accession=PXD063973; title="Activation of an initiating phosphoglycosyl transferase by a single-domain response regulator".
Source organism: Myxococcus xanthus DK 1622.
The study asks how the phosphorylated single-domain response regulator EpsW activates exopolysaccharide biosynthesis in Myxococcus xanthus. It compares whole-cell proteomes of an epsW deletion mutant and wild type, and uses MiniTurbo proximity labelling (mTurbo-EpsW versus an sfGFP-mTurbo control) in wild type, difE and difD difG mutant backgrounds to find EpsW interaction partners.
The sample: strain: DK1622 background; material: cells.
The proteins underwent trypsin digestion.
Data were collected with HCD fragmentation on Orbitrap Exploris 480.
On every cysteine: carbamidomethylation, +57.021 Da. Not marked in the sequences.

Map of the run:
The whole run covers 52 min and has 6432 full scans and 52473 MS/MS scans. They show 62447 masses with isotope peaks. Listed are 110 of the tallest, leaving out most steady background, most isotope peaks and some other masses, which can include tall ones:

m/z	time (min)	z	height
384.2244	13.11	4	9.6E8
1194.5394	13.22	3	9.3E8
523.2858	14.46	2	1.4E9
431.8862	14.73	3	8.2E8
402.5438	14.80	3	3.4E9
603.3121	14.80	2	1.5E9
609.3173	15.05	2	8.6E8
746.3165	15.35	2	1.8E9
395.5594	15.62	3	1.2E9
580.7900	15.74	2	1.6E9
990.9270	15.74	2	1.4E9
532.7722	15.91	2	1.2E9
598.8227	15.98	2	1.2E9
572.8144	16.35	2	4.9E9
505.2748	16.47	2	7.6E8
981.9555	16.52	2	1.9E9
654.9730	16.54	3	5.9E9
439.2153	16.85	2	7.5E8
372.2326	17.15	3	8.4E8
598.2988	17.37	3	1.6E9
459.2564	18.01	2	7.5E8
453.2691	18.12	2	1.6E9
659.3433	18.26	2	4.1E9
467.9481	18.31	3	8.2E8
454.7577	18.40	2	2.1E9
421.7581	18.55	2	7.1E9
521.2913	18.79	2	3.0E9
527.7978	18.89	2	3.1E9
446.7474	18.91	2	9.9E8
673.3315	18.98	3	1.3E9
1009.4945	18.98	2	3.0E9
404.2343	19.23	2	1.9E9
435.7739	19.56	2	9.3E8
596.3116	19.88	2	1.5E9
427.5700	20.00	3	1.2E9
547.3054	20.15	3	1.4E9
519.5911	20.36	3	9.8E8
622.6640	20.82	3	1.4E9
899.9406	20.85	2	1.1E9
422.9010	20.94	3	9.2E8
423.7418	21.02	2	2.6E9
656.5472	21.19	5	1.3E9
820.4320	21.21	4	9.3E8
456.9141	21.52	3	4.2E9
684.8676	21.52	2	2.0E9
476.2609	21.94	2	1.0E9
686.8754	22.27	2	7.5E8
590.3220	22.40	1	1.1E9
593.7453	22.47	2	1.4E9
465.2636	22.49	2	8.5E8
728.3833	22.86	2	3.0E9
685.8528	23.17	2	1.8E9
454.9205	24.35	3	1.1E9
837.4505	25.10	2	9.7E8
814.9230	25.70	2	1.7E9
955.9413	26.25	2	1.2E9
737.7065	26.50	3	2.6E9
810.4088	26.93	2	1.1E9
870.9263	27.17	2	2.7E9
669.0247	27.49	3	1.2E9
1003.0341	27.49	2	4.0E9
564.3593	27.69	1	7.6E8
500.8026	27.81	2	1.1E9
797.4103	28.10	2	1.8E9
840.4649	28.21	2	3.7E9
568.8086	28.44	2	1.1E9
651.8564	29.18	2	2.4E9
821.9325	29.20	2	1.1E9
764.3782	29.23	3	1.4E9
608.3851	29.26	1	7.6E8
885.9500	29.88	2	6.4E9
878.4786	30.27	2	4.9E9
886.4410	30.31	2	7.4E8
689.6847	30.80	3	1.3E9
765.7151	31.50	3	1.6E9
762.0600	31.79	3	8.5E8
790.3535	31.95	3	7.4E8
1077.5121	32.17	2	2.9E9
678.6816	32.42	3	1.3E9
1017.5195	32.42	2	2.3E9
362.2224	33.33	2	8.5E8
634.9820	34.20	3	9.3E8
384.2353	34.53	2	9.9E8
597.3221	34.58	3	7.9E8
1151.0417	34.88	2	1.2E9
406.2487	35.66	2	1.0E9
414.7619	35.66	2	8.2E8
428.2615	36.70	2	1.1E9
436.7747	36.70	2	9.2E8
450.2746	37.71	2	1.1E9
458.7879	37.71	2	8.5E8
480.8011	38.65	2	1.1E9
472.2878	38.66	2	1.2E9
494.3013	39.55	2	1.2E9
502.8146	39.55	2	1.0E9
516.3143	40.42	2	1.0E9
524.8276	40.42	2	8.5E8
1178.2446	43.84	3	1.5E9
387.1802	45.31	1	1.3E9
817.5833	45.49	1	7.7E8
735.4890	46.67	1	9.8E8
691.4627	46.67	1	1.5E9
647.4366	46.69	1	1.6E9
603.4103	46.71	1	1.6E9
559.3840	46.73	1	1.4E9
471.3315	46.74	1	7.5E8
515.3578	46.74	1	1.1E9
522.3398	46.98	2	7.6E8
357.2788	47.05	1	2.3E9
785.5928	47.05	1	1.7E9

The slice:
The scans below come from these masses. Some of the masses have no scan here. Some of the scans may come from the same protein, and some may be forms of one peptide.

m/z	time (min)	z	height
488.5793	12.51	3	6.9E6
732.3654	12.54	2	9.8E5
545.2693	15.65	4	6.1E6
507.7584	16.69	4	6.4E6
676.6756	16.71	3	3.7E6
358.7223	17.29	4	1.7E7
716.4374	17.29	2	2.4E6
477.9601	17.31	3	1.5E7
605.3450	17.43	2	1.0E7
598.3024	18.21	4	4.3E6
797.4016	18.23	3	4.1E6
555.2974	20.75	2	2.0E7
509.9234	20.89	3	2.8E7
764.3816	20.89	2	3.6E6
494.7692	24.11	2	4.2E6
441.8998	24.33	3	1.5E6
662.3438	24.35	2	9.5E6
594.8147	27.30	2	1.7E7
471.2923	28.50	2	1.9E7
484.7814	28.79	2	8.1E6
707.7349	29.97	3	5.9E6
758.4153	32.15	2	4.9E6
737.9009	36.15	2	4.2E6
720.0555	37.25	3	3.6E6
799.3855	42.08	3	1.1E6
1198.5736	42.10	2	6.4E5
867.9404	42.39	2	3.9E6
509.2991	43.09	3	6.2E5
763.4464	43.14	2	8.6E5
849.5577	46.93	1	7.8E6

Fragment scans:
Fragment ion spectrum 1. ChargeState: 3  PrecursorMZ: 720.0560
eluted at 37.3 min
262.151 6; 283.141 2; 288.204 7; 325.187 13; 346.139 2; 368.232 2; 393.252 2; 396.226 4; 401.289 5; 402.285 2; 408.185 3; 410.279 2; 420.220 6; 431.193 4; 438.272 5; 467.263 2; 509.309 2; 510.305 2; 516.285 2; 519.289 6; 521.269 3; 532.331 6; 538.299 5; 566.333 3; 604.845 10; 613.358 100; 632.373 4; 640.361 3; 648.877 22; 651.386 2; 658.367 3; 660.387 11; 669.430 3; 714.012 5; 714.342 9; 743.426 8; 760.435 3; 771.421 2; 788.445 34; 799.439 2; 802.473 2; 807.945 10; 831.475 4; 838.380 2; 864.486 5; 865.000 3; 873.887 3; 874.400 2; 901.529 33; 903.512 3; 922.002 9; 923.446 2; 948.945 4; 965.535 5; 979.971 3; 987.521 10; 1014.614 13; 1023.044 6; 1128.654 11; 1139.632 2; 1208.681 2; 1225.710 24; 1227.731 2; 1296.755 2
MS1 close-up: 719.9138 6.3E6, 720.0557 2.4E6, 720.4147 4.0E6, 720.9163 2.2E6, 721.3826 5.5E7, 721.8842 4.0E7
Sequence: LAMDIEGLGDKLAAQLVSTGR [confident]
Ion assignments:
y19++	987.521
y16++	807.945
y18++	922.002
y15++	743.426
y5	519.289
y4	420.220
y20++	1023.044
y17++	864.486
b4	431.193
y8	831.475
y6	632.373
y13++	658.367
y7	760.435
y16-NH3++	799.439
Apparently also in the isolation window: AAAPNLLQQMLLR [z=2] - y2 288.204, y3 401.289, y4 532.331, b6 538.299, b7 651.386, y5 660.387, y6 788.445, y7 901.529, y8 1014.614, y9 1128.654, y10 1225.710

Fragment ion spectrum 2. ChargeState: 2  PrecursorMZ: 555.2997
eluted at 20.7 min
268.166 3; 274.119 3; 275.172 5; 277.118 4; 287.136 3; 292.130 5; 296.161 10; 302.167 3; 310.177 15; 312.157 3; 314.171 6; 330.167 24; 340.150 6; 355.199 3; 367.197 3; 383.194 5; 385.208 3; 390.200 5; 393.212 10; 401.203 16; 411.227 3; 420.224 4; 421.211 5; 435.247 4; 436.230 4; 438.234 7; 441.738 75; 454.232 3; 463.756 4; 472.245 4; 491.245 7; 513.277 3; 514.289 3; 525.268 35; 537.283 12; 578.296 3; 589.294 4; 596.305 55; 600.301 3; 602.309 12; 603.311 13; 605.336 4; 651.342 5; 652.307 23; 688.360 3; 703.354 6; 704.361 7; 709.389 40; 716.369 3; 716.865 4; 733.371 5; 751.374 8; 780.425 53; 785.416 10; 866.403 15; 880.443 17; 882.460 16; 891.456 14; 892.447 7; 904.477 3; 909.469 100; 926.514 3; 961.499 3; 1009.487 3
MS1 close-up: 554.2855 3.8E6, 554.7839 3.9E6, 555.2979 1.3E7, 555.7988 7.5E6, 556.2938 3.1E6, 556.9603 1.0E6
Sequence: no confident match

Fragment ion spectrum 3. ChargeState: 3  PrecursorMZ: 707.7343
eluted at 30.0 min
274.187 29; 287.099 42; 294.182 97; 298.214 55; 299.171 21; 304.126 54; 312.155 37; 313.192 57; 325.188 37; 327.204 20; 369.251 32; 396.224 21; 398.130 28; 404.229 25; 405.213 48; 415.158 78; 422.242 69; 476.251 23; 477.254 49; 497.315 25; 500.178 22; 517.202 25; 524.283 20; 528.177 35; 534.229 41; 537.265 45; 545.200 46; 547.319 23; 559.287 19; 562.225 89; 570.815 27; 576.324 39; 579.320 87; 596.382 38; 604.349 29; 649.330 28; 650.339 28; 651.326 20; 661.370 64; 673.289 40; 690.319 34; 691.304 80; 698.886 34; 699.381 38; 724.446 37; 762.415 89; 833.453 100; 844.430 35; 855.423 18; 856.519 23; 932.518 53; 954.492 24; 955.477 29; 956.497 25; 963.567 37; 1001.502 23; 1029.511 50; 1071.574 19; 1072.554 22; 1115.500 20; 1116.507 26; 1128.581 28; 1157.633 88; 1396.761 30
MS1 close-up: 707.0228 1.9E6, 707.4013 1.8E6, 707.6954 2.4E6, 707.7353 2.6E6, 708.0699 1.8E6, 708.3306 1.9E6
Sequence: ALLAAGVQPAAPQVATGGPFVGK with an M+1 precursor [confident]
Ion assignments:
y9	833.453
y8	762.415
y12	1157.633
y12++	579.320
y7	661.370
b3	298.214
y10	932.518
b7	596.382
y15++ M+1	699.381
int(VQP)	325.188
b11	963.567
b8	724.446
y15++	698.886
b4	369.251
y15	1396.761
y6	604.349
y12-NH3++	570.815
b6	497.315
y5	547.319
int(VQPA)	396.224
int(QVA)	299.171

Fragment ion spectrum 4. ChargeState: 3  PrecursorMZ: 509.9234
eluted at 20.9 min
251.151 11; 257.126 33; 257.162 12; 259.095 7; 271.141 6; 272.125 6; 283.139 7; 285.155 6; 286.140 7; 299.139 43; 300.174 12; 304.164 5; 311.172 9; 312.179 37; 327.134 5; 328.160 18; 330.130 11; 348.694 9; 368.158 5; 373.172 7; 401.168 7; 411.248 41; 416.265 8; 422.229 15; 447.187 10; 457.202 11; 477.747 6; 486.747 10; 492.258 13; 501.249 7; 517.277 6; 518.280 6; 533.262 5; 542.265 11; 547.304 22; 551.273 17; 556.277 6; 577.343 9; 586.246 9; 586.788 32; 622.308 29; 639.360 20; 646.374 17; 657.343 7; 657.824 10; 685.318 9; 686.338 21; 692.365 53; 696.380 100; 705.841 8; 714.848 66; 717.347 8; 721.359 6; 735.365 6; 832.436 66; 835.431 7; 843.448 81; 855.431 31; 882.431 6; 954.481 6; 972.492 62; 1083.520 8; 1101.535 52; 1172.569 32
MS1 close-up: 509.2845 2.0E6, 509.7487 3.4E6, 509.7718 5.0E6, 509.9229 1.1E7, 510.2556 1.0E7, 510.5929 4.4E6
Sequence: VGGAAAEEFGEVVHR [confident]
Ion assignments:
y6	696.380
y7	843.448
y14++	714.848
y8	972.492
y9	1101.535
y3	411.248
y2	312.179
int(GGAA)	257.126
y10	1172.569
y10++	586.788
y11++	622.308
y13++	686.338
y5	639.360
y9++	551.273
y7++	422.229
a4	257.162
y9-H2O++	542.265
int(AEE)	330.130
y8++	486.747
y12++	657.824
y6++	348.694
b8	685.318
y14-H2O++	705.841
y9-H2O	1083.520
int(AAEE)	401.168
int(GEV)	286.140
int(EE)	259.095
y8-H2O++	477.747
int(AAE)	272.125
int(GAAA)	271.141
b4	285.155
y8-H2O	954.481
b7	556.277

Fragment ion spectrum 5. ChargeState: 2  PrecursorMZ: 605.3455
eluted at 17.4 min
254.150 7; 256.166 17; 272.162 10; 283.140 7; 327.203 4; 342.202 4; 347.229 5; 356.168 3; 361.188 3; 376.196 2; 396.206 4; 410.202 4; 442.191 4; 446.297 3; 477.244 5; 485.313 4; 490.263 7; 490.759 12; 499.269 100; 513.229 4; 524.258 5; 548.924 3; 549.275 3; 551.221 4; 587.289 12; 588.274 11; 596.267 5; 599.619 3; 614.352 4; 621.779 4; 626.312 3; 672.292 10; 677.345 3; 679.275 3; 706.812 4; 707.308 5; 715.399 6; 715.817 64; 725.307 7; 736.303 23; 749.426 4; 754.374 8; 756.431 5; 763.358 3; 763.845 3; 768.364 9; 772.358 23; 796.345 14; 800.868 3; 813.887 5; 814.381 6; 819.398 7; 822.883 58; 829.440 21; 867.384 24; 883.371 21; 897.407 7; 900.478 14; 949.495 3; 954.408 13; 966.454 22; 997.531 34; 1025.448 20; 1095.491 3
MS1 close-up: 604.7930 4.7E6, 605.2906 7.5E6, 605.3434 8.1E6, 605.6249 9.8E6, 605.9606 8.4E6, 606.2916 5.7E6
Sequence: LVPANTELQPK [confident]
Ion assignments:
y9++	499.269
y9	997.531
y7	829.440
y8	900.478
y9-NH3++	490.759
y9-H2O++	490.263
int(PAN)	283.140
y6	715.399
y5	614.352
int(PANTE)	513.229
y4	485.313
int(PANTEL)	626.312
b9-NH3	949.495

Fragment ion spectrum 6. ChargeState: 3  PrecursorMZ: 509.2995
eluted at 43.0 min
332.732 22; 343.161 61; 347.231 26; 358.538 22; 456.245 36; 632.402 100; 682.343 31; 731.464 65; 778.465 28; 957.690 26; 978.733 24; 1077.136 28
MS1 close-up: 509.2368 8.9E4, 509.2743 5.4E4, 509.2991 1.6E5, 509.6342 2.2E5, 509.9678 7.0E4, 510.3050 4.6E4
Sequence: AGDVIPEIVSVVLSK [fairly confident]
Ion assignments:
y6	632.402
y7	731.464
b4	343.161
b5	456.245
b7	682.343
y3	347.231

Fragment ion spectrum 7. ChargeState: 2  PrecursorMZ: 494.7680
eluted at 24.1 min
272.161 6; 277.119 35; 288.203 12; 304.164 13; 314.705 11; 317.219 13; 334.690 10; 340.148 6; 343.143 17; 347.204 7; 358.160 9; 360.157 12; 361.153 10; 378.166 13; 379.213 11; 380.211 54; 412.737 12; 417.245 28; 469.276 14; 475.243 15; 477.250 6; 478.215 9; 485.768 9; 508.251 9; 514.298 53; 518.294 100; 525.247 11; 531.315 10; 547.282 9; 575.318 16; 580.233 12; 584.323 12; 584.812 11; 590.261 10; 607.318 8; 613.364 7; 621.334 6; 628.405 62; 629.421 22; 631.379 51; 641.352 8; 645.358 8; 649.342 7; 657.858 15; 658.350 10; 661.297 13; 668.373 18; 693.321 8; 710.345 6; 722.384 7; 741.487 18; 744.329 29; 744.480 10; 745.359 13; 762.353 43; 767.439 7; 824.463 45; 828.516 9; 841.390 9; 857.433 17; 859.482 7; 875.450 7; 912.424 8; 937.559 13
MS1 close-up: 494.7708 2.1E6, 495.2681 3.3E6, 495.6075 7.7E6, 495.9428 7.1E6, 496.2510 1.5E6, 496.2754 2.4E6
Sequence: EDLLTLER [confident]
Ion assignments:
y4	518.294
y5	631.379
y3	417.245
y2	304.164
prec-H2O++	485.768
b3	358.160
y5-H2O	613.364
y7	859.482
b3-H2O	340.148
Apparently also in the isolation window: CSLPLTGLK [z=2] - y3 317.219, b3 361.153, y6 628.405, y7 741.487, y8 828.516

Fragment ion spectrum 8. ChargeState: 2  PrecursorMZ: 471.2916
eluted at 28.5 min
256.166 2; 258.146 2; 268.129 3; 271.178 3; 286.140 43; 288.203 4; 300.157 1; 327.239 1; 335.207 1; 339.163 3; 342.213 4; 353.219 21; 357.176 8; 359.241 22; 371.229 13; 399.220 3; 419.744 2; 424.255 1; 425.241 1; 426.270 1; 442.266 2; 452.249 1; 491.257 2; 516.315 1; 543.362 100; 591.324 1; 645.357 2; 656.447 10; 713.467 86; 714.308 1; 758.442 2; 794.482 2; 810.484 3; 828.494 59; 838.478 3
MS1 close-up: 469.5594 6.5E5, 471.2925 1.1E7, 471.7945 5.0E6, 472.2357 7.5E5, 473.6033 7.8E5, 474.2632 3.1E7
Sequence: LDGLAIALR [confident]
Ion assignments:
y5	543.362
y7	713.467
y8	828.494
b3	286.140
y3	359.241
a4	371.229
y6	656.447
int(DGLA)	357.176
y2	288.203
y3-NH3	342.213
b3-H2O	268.129
y2-NH3	271.178
y8-H2O	810.484
b4	399.220
a3	258.146
int(AIA)	256.166
b5-H2O	452.249

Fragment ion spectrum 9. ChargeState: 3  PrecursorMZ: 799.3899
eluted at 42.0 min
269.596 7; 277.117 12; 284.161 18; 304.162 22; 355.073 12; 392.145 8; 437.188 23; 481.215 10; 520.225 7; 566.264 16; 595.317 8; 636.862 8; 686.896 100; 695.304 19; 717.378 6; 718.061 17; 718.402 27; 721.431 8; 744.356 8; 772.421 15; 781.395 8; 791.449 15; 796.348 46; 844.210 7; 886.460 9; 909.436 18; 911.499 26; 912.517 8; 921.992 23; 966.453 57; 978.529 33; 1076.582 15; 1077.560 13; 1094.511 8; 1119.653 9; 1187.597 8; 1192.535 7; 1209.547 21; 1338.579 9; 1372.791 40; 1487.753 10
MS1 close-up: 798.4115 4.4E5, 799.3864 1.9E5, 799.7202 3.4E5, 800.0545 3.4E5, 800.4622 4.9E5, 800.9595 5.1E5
Sequence: APMISLANIFEDQGLTEFDER [confident]
Ion assignments:
y8	966.453
y6	796.348
b9	911.499
y2	304.162
y10	1209.547
y5	695.304
y7	909.436
y4	566.264
y11	1338.579
b11	1187.597
int(FED)	392.145
y9	1094.511
b6-H2O	595.317
b8-NH3	781.395
y10-NH3	1192.535

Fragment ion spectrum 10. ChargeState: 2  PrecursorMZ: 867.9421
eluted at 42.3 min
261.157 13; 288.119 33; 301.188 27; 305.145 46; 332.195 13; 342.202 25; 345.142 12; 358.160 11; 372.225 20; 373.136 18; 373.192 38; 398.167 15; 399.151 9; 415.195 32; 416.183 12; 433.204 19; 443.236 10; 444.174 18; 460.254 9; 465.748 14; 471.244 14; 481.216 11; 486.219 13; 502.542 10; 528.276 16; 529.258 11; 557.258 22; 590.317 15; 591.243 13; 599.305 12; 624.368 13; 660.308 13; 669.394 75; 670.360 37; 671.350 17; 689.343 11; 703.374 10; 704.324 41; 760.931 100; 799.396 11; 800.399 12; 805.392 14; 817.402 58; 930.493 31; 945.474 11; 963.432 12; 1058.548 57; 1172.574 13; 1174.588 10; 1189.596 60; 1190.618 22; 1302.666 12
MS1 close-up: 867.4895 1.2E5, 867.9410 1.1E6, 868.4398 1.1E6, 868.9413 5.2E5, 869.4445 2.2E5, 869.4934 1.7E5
Sequence: ILDEQAFLQMLQTNA [confident]
Ion assignments:
b10	1189.596
b7	817.402
b9	1058.548
y3	305.145
int(LQM)	373.192
y3-NH3	288.119
y4-H2O	415.195
b8	930.493
b3	342.202
y4	433.204
int(DEQ)	373.136
int(DEQA)	444.174
y5-H2O	528.276
b4	471.244
y7	805.392
int(AFL)	332.195
y6-NH3	660.308
b10-NH3	1172.574
int(LDEQ)	486.219
b11	1302.666
y4-NH3	416.183
b5	599.305
b7-H2O	799.396
int(LDE)	358.160
y5-NH3	529.258
int(QAFL)	460.254

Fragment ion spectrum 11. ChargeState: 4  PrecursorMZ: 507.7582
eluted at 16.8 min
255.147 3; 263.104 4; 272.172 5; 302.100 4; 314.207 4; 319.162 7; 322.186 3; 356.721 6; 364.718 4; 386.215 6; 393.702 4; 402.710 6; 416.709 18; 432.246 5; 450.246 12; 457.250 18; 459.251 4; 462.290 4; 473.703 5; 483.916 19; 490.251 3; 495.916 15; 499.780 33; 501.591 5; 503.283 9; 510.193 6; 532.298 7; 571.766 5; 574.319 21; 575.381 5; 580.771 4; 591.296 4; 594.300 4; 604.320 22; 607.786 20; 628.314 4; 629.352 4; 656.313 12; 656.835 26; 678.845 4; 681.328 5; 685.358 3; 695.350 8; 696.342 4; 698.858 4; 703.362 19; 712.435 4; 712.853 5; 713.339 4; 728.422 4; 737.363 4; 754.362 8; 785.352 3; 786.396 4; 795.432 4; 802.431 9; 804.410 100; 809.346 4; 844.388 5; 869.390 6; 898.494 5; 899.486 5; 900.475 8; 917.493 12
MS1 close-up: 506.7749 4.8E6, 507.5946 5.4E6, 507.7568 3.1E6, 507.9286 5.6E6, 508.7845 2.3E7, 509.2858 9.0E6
Sequence: LNEKREEEGEPLFANPR [fairly confident]
Ion assignments:
y5	604.320
b10++	607.786
y4	457.250
b11++	656.313
y3	386.215
b12++	712.853
y2	272.172
b13++	786.396
y2-NH3	255.147
Apparently also in the isolation window: AHGEDLGEHLTLTK [z=3] - y4 462.290, b5 510.193, y6 712.435, b8 809.346, y8 898.494

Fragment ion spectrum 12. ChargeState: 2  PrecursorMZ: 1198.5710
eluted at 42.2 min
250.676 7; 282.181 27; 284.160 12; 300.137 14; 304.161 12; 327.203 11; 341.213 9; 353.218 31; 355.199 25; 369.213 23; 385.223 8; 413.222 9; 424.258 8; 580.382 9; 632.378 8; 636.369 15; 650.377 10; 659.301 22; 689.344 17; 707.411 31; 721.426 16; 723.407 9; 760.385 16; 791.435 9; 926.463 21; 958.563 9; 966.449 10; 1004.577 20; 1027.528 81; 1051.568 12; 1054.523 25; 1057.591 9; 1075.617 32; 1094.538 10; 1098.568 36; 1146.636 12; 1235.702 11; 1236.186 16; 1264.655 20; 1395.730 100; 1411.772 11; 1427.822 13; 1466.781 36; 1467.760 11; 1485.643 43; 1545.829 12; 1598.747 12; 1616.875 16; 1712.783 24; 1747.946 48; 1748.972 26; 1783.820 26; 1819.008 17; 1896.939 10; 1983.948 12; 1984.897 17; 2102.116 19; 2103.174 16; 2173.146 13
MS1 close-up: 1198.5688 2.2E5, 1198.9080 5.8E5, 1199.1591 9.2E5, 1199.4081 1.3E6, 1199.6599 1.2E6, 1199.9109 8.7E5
Sequence: APMISLANIFEDQGLTEFDER [fairly confident]
Ion assignments:
y12	1485.643
y15	1783.820
y14	1712.783
b3	300.137
y13	1598.747
y2	304.161
y17	1983.948
y8	966.449
b4	413.222

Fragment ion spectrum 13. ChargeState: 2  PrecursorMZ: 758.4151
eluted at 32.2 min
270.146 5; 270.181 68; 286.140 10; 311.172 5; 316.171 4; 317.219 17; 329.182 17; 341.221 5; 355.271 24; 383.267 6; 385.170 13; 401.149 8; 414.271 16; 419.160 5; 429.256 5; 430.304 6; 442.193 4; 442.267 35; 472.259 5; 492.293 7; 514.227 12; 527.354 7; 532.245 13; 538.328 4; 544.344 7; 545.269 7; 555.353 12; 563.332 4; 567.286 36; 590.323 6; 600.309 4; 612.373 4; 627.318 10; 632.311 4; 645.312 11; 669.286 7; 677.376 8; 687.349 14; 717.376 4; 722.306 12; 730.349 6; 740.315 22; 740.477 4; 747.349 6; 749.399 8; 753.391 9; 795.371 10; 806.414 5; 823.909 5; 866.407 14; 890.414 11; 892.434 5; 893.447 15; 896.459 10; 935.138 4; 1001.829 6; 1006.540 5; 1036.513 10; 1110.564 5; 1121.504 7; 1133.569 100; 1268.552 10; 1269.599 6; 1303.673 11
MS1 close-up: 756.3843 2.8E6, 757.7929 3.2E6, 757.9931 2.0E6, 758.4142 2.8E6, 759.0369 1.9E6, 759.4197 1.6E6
Sequence: LVGLPGIAYVCEPK [confident]
Ion assignments:
y10	1133.569
b3	270.181
y10++	567.286
a4	355.271
y7	866.407
y12	1303.673
y6	795.371
y9	1036.513
b4	383.267
y5	632.311

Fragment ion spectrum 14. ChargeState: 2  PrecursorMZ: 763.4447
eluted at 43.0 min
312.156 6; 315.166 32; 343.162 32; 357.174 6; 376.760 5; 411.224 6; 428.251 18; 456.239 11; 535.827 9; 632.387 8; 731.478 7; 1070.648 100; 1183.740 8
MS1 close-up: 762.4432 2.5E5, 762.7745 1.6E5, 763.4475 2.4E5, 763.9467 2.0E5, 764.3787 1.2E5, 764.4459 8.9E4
Same neutral mass as scan 6, at another charge and at about the same time. The peaks in common include scan 6's b4, b5, y6 and y7.
Sequence: AGDVIPEIVSVVLSK [fairly confident]
Ion assignments:
y10	1070.648
a4	315.166
b4	343.162
a5	428.251
b5	456.239
y10++	535.827
y11	1183.740
y6	632.387
y7	731.478

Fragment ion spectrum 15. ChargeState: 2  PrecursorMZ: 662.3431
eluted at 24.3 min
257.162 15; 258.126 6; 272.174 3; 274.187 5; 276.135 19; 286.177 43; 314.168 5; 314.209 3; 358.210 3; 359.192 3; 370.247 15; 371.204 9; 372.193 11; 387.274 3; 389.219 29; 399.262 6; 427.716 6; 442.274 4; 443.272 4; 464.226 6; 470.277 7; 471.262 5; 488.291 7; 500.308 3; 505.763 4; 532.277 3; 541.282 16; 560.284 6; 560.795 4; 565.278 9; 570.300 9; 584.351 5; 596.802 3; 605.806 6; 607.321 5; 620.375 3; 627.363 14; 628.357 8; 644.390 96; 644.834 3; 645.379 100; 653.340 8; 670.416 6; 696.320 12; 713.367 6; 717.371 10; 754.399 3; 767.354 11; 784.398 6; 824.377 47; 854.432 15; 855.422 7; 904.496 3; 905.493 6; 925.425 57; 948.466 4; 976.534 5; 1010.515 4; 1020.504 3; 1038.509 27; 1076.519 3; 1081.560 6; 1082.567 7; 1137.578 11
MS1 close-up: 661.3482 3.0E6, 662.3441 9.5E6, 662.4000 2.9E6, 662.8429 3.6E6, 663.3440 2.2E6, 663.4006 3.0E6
Sequence: SVVLTGAMTGMTR [confident]
Ion assignments:
y9	925.425
y8	824.377
b3	286.177
y10	1038.509
y6	696.320
y11	1137.578
y7	767.354
y5	565.278
prec-H2O++	653.340
y4	464.226
b4	399.262
y11-H2O++	560.284
int(VLT)	314.209
y10-H2O	1020.504
b5	500.308

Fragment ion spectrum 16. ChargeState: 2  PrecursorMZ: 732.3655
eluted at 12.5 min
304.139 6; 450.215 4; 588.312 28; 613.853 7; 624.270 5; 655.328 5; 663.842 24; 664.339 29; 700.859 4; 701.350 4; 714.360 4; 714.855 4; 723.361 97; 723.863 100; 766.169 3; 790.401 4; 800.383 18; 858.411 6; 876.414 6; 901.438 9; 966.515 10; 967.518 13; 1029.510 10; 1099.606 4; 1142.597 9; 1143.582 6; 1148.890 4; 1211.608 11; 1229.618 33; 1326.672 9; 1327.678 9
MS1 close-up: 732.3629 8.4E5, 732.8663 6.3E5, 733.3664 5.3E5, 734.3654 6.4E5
Sequence: HPSLQTPDSPTQR [confident]
Ion assignments:
prec-NH3++	723.863
prec-H2O++	723.361
y11	1229.618
b6	664.339
y5	588.312
y12++	663.842
y7	800.383
y11-H2O	1211.608
y9	1029.510
y12 M+1	1327.678
y10	1142.597
y12	1326.672
y8	901.438
b8	876.414
b3-H2O	304.139
b8-H2O	858.411
y12-NH3++	655.328

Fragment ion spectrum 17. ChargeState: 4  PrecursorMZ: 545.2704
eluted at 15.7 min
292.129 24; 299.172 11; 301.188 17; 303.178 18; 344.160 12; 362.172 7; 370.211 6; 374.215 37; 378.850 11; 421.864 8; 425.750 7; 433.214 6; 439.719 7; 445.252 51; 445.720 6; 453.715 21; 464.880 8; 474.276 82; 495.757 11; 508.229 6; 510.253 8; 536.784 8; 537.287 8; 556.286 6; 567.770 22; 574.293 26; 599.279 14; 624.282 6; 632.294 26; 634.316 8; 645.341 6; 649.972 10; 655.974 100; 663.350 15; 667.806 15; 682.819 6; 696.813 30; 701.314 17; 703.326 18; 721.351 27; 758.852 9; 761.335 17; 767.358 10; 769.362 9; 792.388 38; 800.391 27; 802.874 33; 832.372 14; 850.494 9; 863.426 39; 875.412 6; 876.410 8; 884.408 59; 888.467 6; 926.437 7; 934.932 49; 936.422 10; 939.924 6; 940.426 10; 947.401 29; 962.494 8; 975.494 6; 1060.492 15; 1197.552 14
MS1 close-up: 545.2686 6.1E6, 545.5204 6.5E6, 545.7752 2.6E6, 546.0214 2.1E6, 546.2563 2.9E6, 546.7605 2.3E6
Sequence: LVPTYAQAHHIDEEEAAQR [confident]
Ion assignments:
y17+++	655.974
y15++	884.408
y4	445.252
y16++	934.932
y3	374.215
y8	947.401
y5	574.293
y2	303.178
y9	1060.492
y11++	667.806
y7	832.372
y10++	599.279
y10	1197.552
int(PTY-H2O)	344.160
y13++	767.358
y13-NH3++	758.852
int(PTY)	362.172
y5-H2O	556.286
y15-H2O++	875.412

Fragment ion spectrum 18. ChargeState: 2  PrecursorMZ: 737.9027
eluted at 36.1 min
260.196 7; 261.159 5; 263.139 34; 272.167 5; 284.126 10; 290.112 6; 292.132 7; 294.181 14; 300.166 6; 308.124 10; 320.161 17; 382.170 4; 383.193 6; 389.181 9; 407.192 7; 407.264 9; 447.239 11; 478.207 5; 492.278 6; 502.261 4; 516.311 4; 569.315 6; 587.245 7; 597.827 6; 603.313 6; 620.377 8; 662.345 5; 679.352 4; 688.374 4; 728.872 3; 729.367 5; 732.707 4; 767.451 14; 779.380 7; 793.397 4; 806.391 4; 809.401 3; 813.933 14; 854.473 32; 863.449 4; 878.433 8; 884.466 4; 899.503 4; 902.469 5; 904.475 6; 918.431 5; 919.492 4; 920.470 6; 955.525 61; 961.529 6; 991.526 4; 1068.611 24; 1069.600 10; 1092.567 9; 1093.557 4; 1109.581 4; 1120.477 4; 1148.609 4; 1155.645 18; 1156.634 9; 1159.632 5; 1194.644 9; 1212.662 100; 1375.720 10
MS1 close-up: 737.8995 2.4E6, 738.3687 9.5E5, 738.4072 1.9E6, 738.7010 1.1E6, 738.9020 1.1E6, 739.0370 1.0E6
Sequence: VYGSLTSFNVLFK [confident]
Ion assignments:
y11	1212.662
y8	955.525
b2	263.139
y7	854.473
y9	1068.611
y10	1155.645
b3	320.161
y6	767.451
y2	294.181
y12	1375.720
int(YGS)	308.124
y3	407.264
b4-H2O	389.181
y11-H2O	1194.644
y5	620.377
b4	407.192
y11-H2O++	597.827
y10-H2O++	569.315
b6-H2O	603.313
int(YGS-H2O)	290.112
int(LF)	261.159
b5-H2O	502.261

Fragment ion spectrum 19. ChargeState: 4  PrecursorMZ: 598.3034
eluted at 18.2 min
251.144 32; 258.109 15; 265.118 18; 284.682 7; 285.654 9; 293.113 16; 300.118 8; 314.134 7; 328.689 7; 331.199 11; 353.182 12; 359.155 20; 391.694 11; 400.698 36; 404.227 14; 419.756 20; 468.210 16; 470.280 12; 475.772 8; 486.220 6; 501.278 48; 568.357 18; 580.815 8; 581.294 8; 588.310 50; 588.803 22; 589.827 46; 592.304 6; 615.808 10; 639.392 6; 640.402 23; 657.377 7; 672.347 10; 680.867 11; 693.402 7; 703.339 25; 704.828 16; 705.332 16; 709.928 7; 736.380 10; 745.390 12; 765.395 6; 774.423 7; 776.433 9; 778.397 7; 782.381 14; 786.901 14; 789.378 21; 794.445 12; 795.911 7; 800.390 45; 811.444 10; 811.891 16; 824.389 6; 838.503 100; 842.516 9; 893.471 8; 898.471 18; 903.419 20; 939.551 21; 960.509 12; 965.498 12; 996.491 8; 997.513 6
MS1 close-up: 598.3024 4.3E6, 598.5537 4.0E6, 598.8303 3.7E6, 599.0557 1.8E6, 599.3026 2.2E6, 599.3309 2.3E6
Sequence: ELQDLEAKHPSLQTPDSPTQR [fairly confident]
Ion assignments:
y5	588.310
y4	501.278
y7	800.390
y7++	400.698
y4++	251.144
y6	703.339
b4-H2O	468.210
y7-H2O	782.381
b14-H2O++	786.901
y3	404.227
b13++	745.390
b3-H2O	353.182
y7-H2O++	391.694
b12-H2O++	672.347
b11-H2O++	615.808
b13-H2O++	736.380
y5-H2O++	285.654
b10++	581.294
int(PDS)	300.118
int(TPD)	314.134
b14++	795.911
b4	486.220

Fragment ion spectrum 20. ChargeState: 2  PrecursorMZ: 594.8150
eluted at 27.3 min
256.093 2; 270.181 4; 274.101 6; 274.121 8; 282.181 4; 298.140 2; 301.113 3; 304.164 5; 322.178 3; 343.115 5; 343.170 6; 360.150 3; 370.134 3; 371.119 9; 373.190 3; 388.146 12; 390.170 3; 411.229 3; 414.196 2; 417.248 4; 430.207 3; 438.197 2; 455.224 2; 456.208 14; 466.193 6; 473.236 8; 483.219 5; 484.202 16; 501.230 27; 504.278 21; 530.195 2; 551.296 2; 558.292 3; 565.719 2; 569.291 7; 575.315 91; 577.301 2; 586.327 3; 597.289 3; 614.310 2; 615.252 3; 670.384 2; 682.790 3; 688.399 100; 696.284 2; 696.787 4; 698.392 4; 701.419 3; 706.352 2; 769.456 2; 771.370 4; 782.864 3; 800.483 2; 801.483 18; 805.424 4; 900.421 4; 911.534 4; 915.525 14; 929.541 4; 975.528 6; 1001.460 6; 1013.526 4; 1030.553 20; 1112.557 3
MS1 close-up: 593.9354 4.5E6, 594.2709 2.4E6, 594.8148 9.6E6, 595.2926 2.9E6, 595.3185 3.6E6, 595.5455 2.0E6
Sequence: SADNLIASLER [confident]
Ion assignments:
y6	688.399
y5	575.315
b5	501.230
y4	504.278
y9	1030.553
y7	801.483
b5-NH3	484.202
y8	915.525
b4	388.146
b4-NH3	371.119
a5	473.236
b3	274.101
b5-H2O	483.219
y2	304.164
y3	417.248
y9-NH3	1013.526
b6-NH3	597.289
b4-H2O	370.134
int(ADN)	301.113
y5-NH3	558.292
a4	360.150
y10++	551.296
b3-H2O	256.093
b6	614.310
int(ADNL)	414.196
y6-H2O	670.384

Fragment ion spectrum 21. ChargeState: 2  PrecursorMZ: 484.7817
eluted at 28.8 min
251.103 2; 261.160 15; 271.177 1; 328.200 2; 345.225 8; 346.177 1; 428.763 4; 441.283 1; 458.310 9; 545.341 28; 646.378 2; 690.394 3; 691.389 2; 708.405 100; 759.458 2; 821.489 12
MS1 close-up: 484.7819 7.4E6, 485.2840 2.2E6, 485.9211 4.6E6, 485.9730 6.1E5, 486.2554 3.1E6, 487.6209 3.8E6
Sequence: FLYSLGIR [confident]
Ion assignments:
y6	708.405
y5	545.341
b2	261.160
y7	821.489
y4	458.310
y3	345.225
y6-H2O	690.394
y3-NH3	328.200
int(YS)	251.103
y4-NH3	441.283
y2-NH3	271.177

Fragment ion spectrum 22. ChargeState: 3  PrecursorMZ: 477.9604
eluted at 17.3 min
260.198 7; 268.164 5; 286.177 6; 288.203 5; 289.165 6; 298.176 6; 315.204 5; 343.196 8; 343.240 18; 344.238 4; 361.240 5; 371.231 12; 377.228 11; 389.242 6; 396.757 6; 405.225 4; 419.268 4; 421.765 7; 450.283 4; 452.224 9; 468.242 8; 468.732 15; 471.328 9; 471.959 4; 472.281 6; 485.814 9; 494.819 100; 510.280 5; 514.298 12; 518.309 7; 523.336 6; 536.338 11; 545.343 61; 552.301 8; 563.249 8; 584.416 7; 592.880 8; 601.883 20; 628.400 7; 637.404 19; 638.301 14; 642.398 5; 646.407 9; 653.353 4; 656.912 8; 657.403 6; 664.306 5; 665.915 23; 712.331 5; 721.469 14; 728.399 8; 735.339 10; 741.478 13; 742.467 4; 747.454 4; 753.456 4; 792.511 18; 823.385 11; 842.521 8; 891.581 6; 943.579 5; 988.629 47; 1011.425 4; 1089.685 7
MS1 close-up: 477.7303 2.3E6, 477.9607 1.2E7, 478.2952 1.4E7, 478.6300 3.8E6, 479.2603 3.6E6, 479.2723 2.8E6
Sequence: TGALTPVAHLKPVK [confident]
Ion assignments:
y9++	494.819
y10++	545.343
y9	988.629
y13++	665.915
y11++	601.883
y12++	637.404
y7	792.511
y3	343.240
y6	721.469
y10-H2O++	536.338
int(PVAHLK)	646.407
y4	471.328
y11-H2O++	592.880
b4	343.196
y13-H2O++	656.912
int(PVAHL)	518.309
y5	584.416
y10	1089.685
y12-H2O++	628.400
y7++	396.757
y8	891.581
y13-NH3++	657.403
prec-NH3+++	472.281
int(TPV)	298.176
int(ALT)	286.177
int(PVA)	268.164
a4	315.204
y6++	361.240
int(PVAH)	405.225
prec-H2O+++	471.959
int(AHLK)	450.283
Apparently also in the isolation window: DKFGDYREGGETYEIK [z=4] - y2 260.198, y3 389.242, y4 552.301, b5 563.249, y5 653.353

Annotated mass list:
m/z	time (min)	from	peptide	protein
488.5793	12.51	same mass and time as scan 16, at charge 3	HPSLQTPDSPTQR	ligA
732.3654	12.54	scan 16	HPSLQTPDSPTQR	ligA
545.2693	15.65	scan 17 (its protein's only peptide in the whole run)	LVPTYAQAHHIDEEEAAQR	Uncharacterized protein (Q1CZL5) (rests on one peptide)
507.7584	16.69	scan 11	LNEKREEEGEPLFANPR	ligA
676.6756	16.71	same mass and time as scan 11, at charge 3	LNEKREEEGEPLFANPR	ligA
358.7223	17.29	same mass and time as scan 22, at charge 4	TGALTPVAHLKPVK	ligA
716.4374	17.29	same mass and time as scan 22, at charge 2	TGALTPVAHLKPVK	ligA
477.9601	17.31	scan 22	TGALTPVAHLKPVK	ligA
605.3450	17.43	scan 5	LVPANTELQPK	Uncharacterized protein (Q1D9F5)
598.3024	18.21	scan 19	ELQDLEAKHPSLQTPDSPTQR	ligA
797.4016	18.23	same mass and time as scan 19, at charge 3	ELQDLEAKHPSLQTPDSPTQR	ligA
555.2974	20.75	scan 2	not assigned	-
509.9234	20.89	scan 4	VGGAAAEEFGEVVHR	ligA
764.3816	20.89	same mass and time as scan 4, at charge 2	VGGAAAEEFGEVVHR	ligA
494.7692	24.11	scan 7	EDLLTLER	ligA
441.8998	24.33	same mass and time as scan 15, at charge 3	SVVLTGAMTGMTR	ligA
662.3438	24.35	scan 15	SVVLTGAMTGMTR	ligA
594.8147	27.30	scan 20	SADNLIASLER	ligA
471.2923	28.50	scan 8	LDGLAIALR	ligA
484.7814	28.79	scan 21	FLYSLGIR	ligA
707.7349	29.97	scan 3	ALLAAGVQPAAPQVATGGPFVGK with an M+1 precursor	ligA
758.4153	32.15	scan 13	LVGLPGIAYVCEPK	ligA
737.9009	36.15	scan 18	VYGSLTSFNVLFK	Uncharacterized protein (Q1D9F5)
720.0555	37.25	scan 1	LAMDIEGLGDKLAAQLVSTGR	ligA
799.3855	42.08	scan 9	APMISLANIFEDQGLTEFDER	ligA
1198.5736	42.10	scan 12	APMISLANIFEDQGLTEFDER	ligA
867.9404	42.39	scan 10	ILDEQAFLQMLQTNA	ligA
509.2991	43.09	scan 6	AGDVIPEIVSVVLSK	ligA
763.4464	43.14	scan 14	AGDVIPEIVSVVLSK	ligA
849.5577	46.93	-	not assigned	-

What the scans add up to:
- Scans 1, 3, 4, 6, 7, 8, 9, 10, 11, 12, 13, 14, 15, 16, 19, 20, 21 and 22: 16 peptides of DNA ligase (ligA, Q1D0P7). These scans cover residues 44-100, 104-126, 189-205, 338-351, 384-398, 450-470, 483-490, 495-505, 514-521, 578-613 and 658-672 of its 672 residues.
- Scans 5 and 18: 2 peptides of Uncharacterized protein (MXAN_2499, Q1D9F5). These scans cover residues 137-147 and 193-205 of its 218 residues.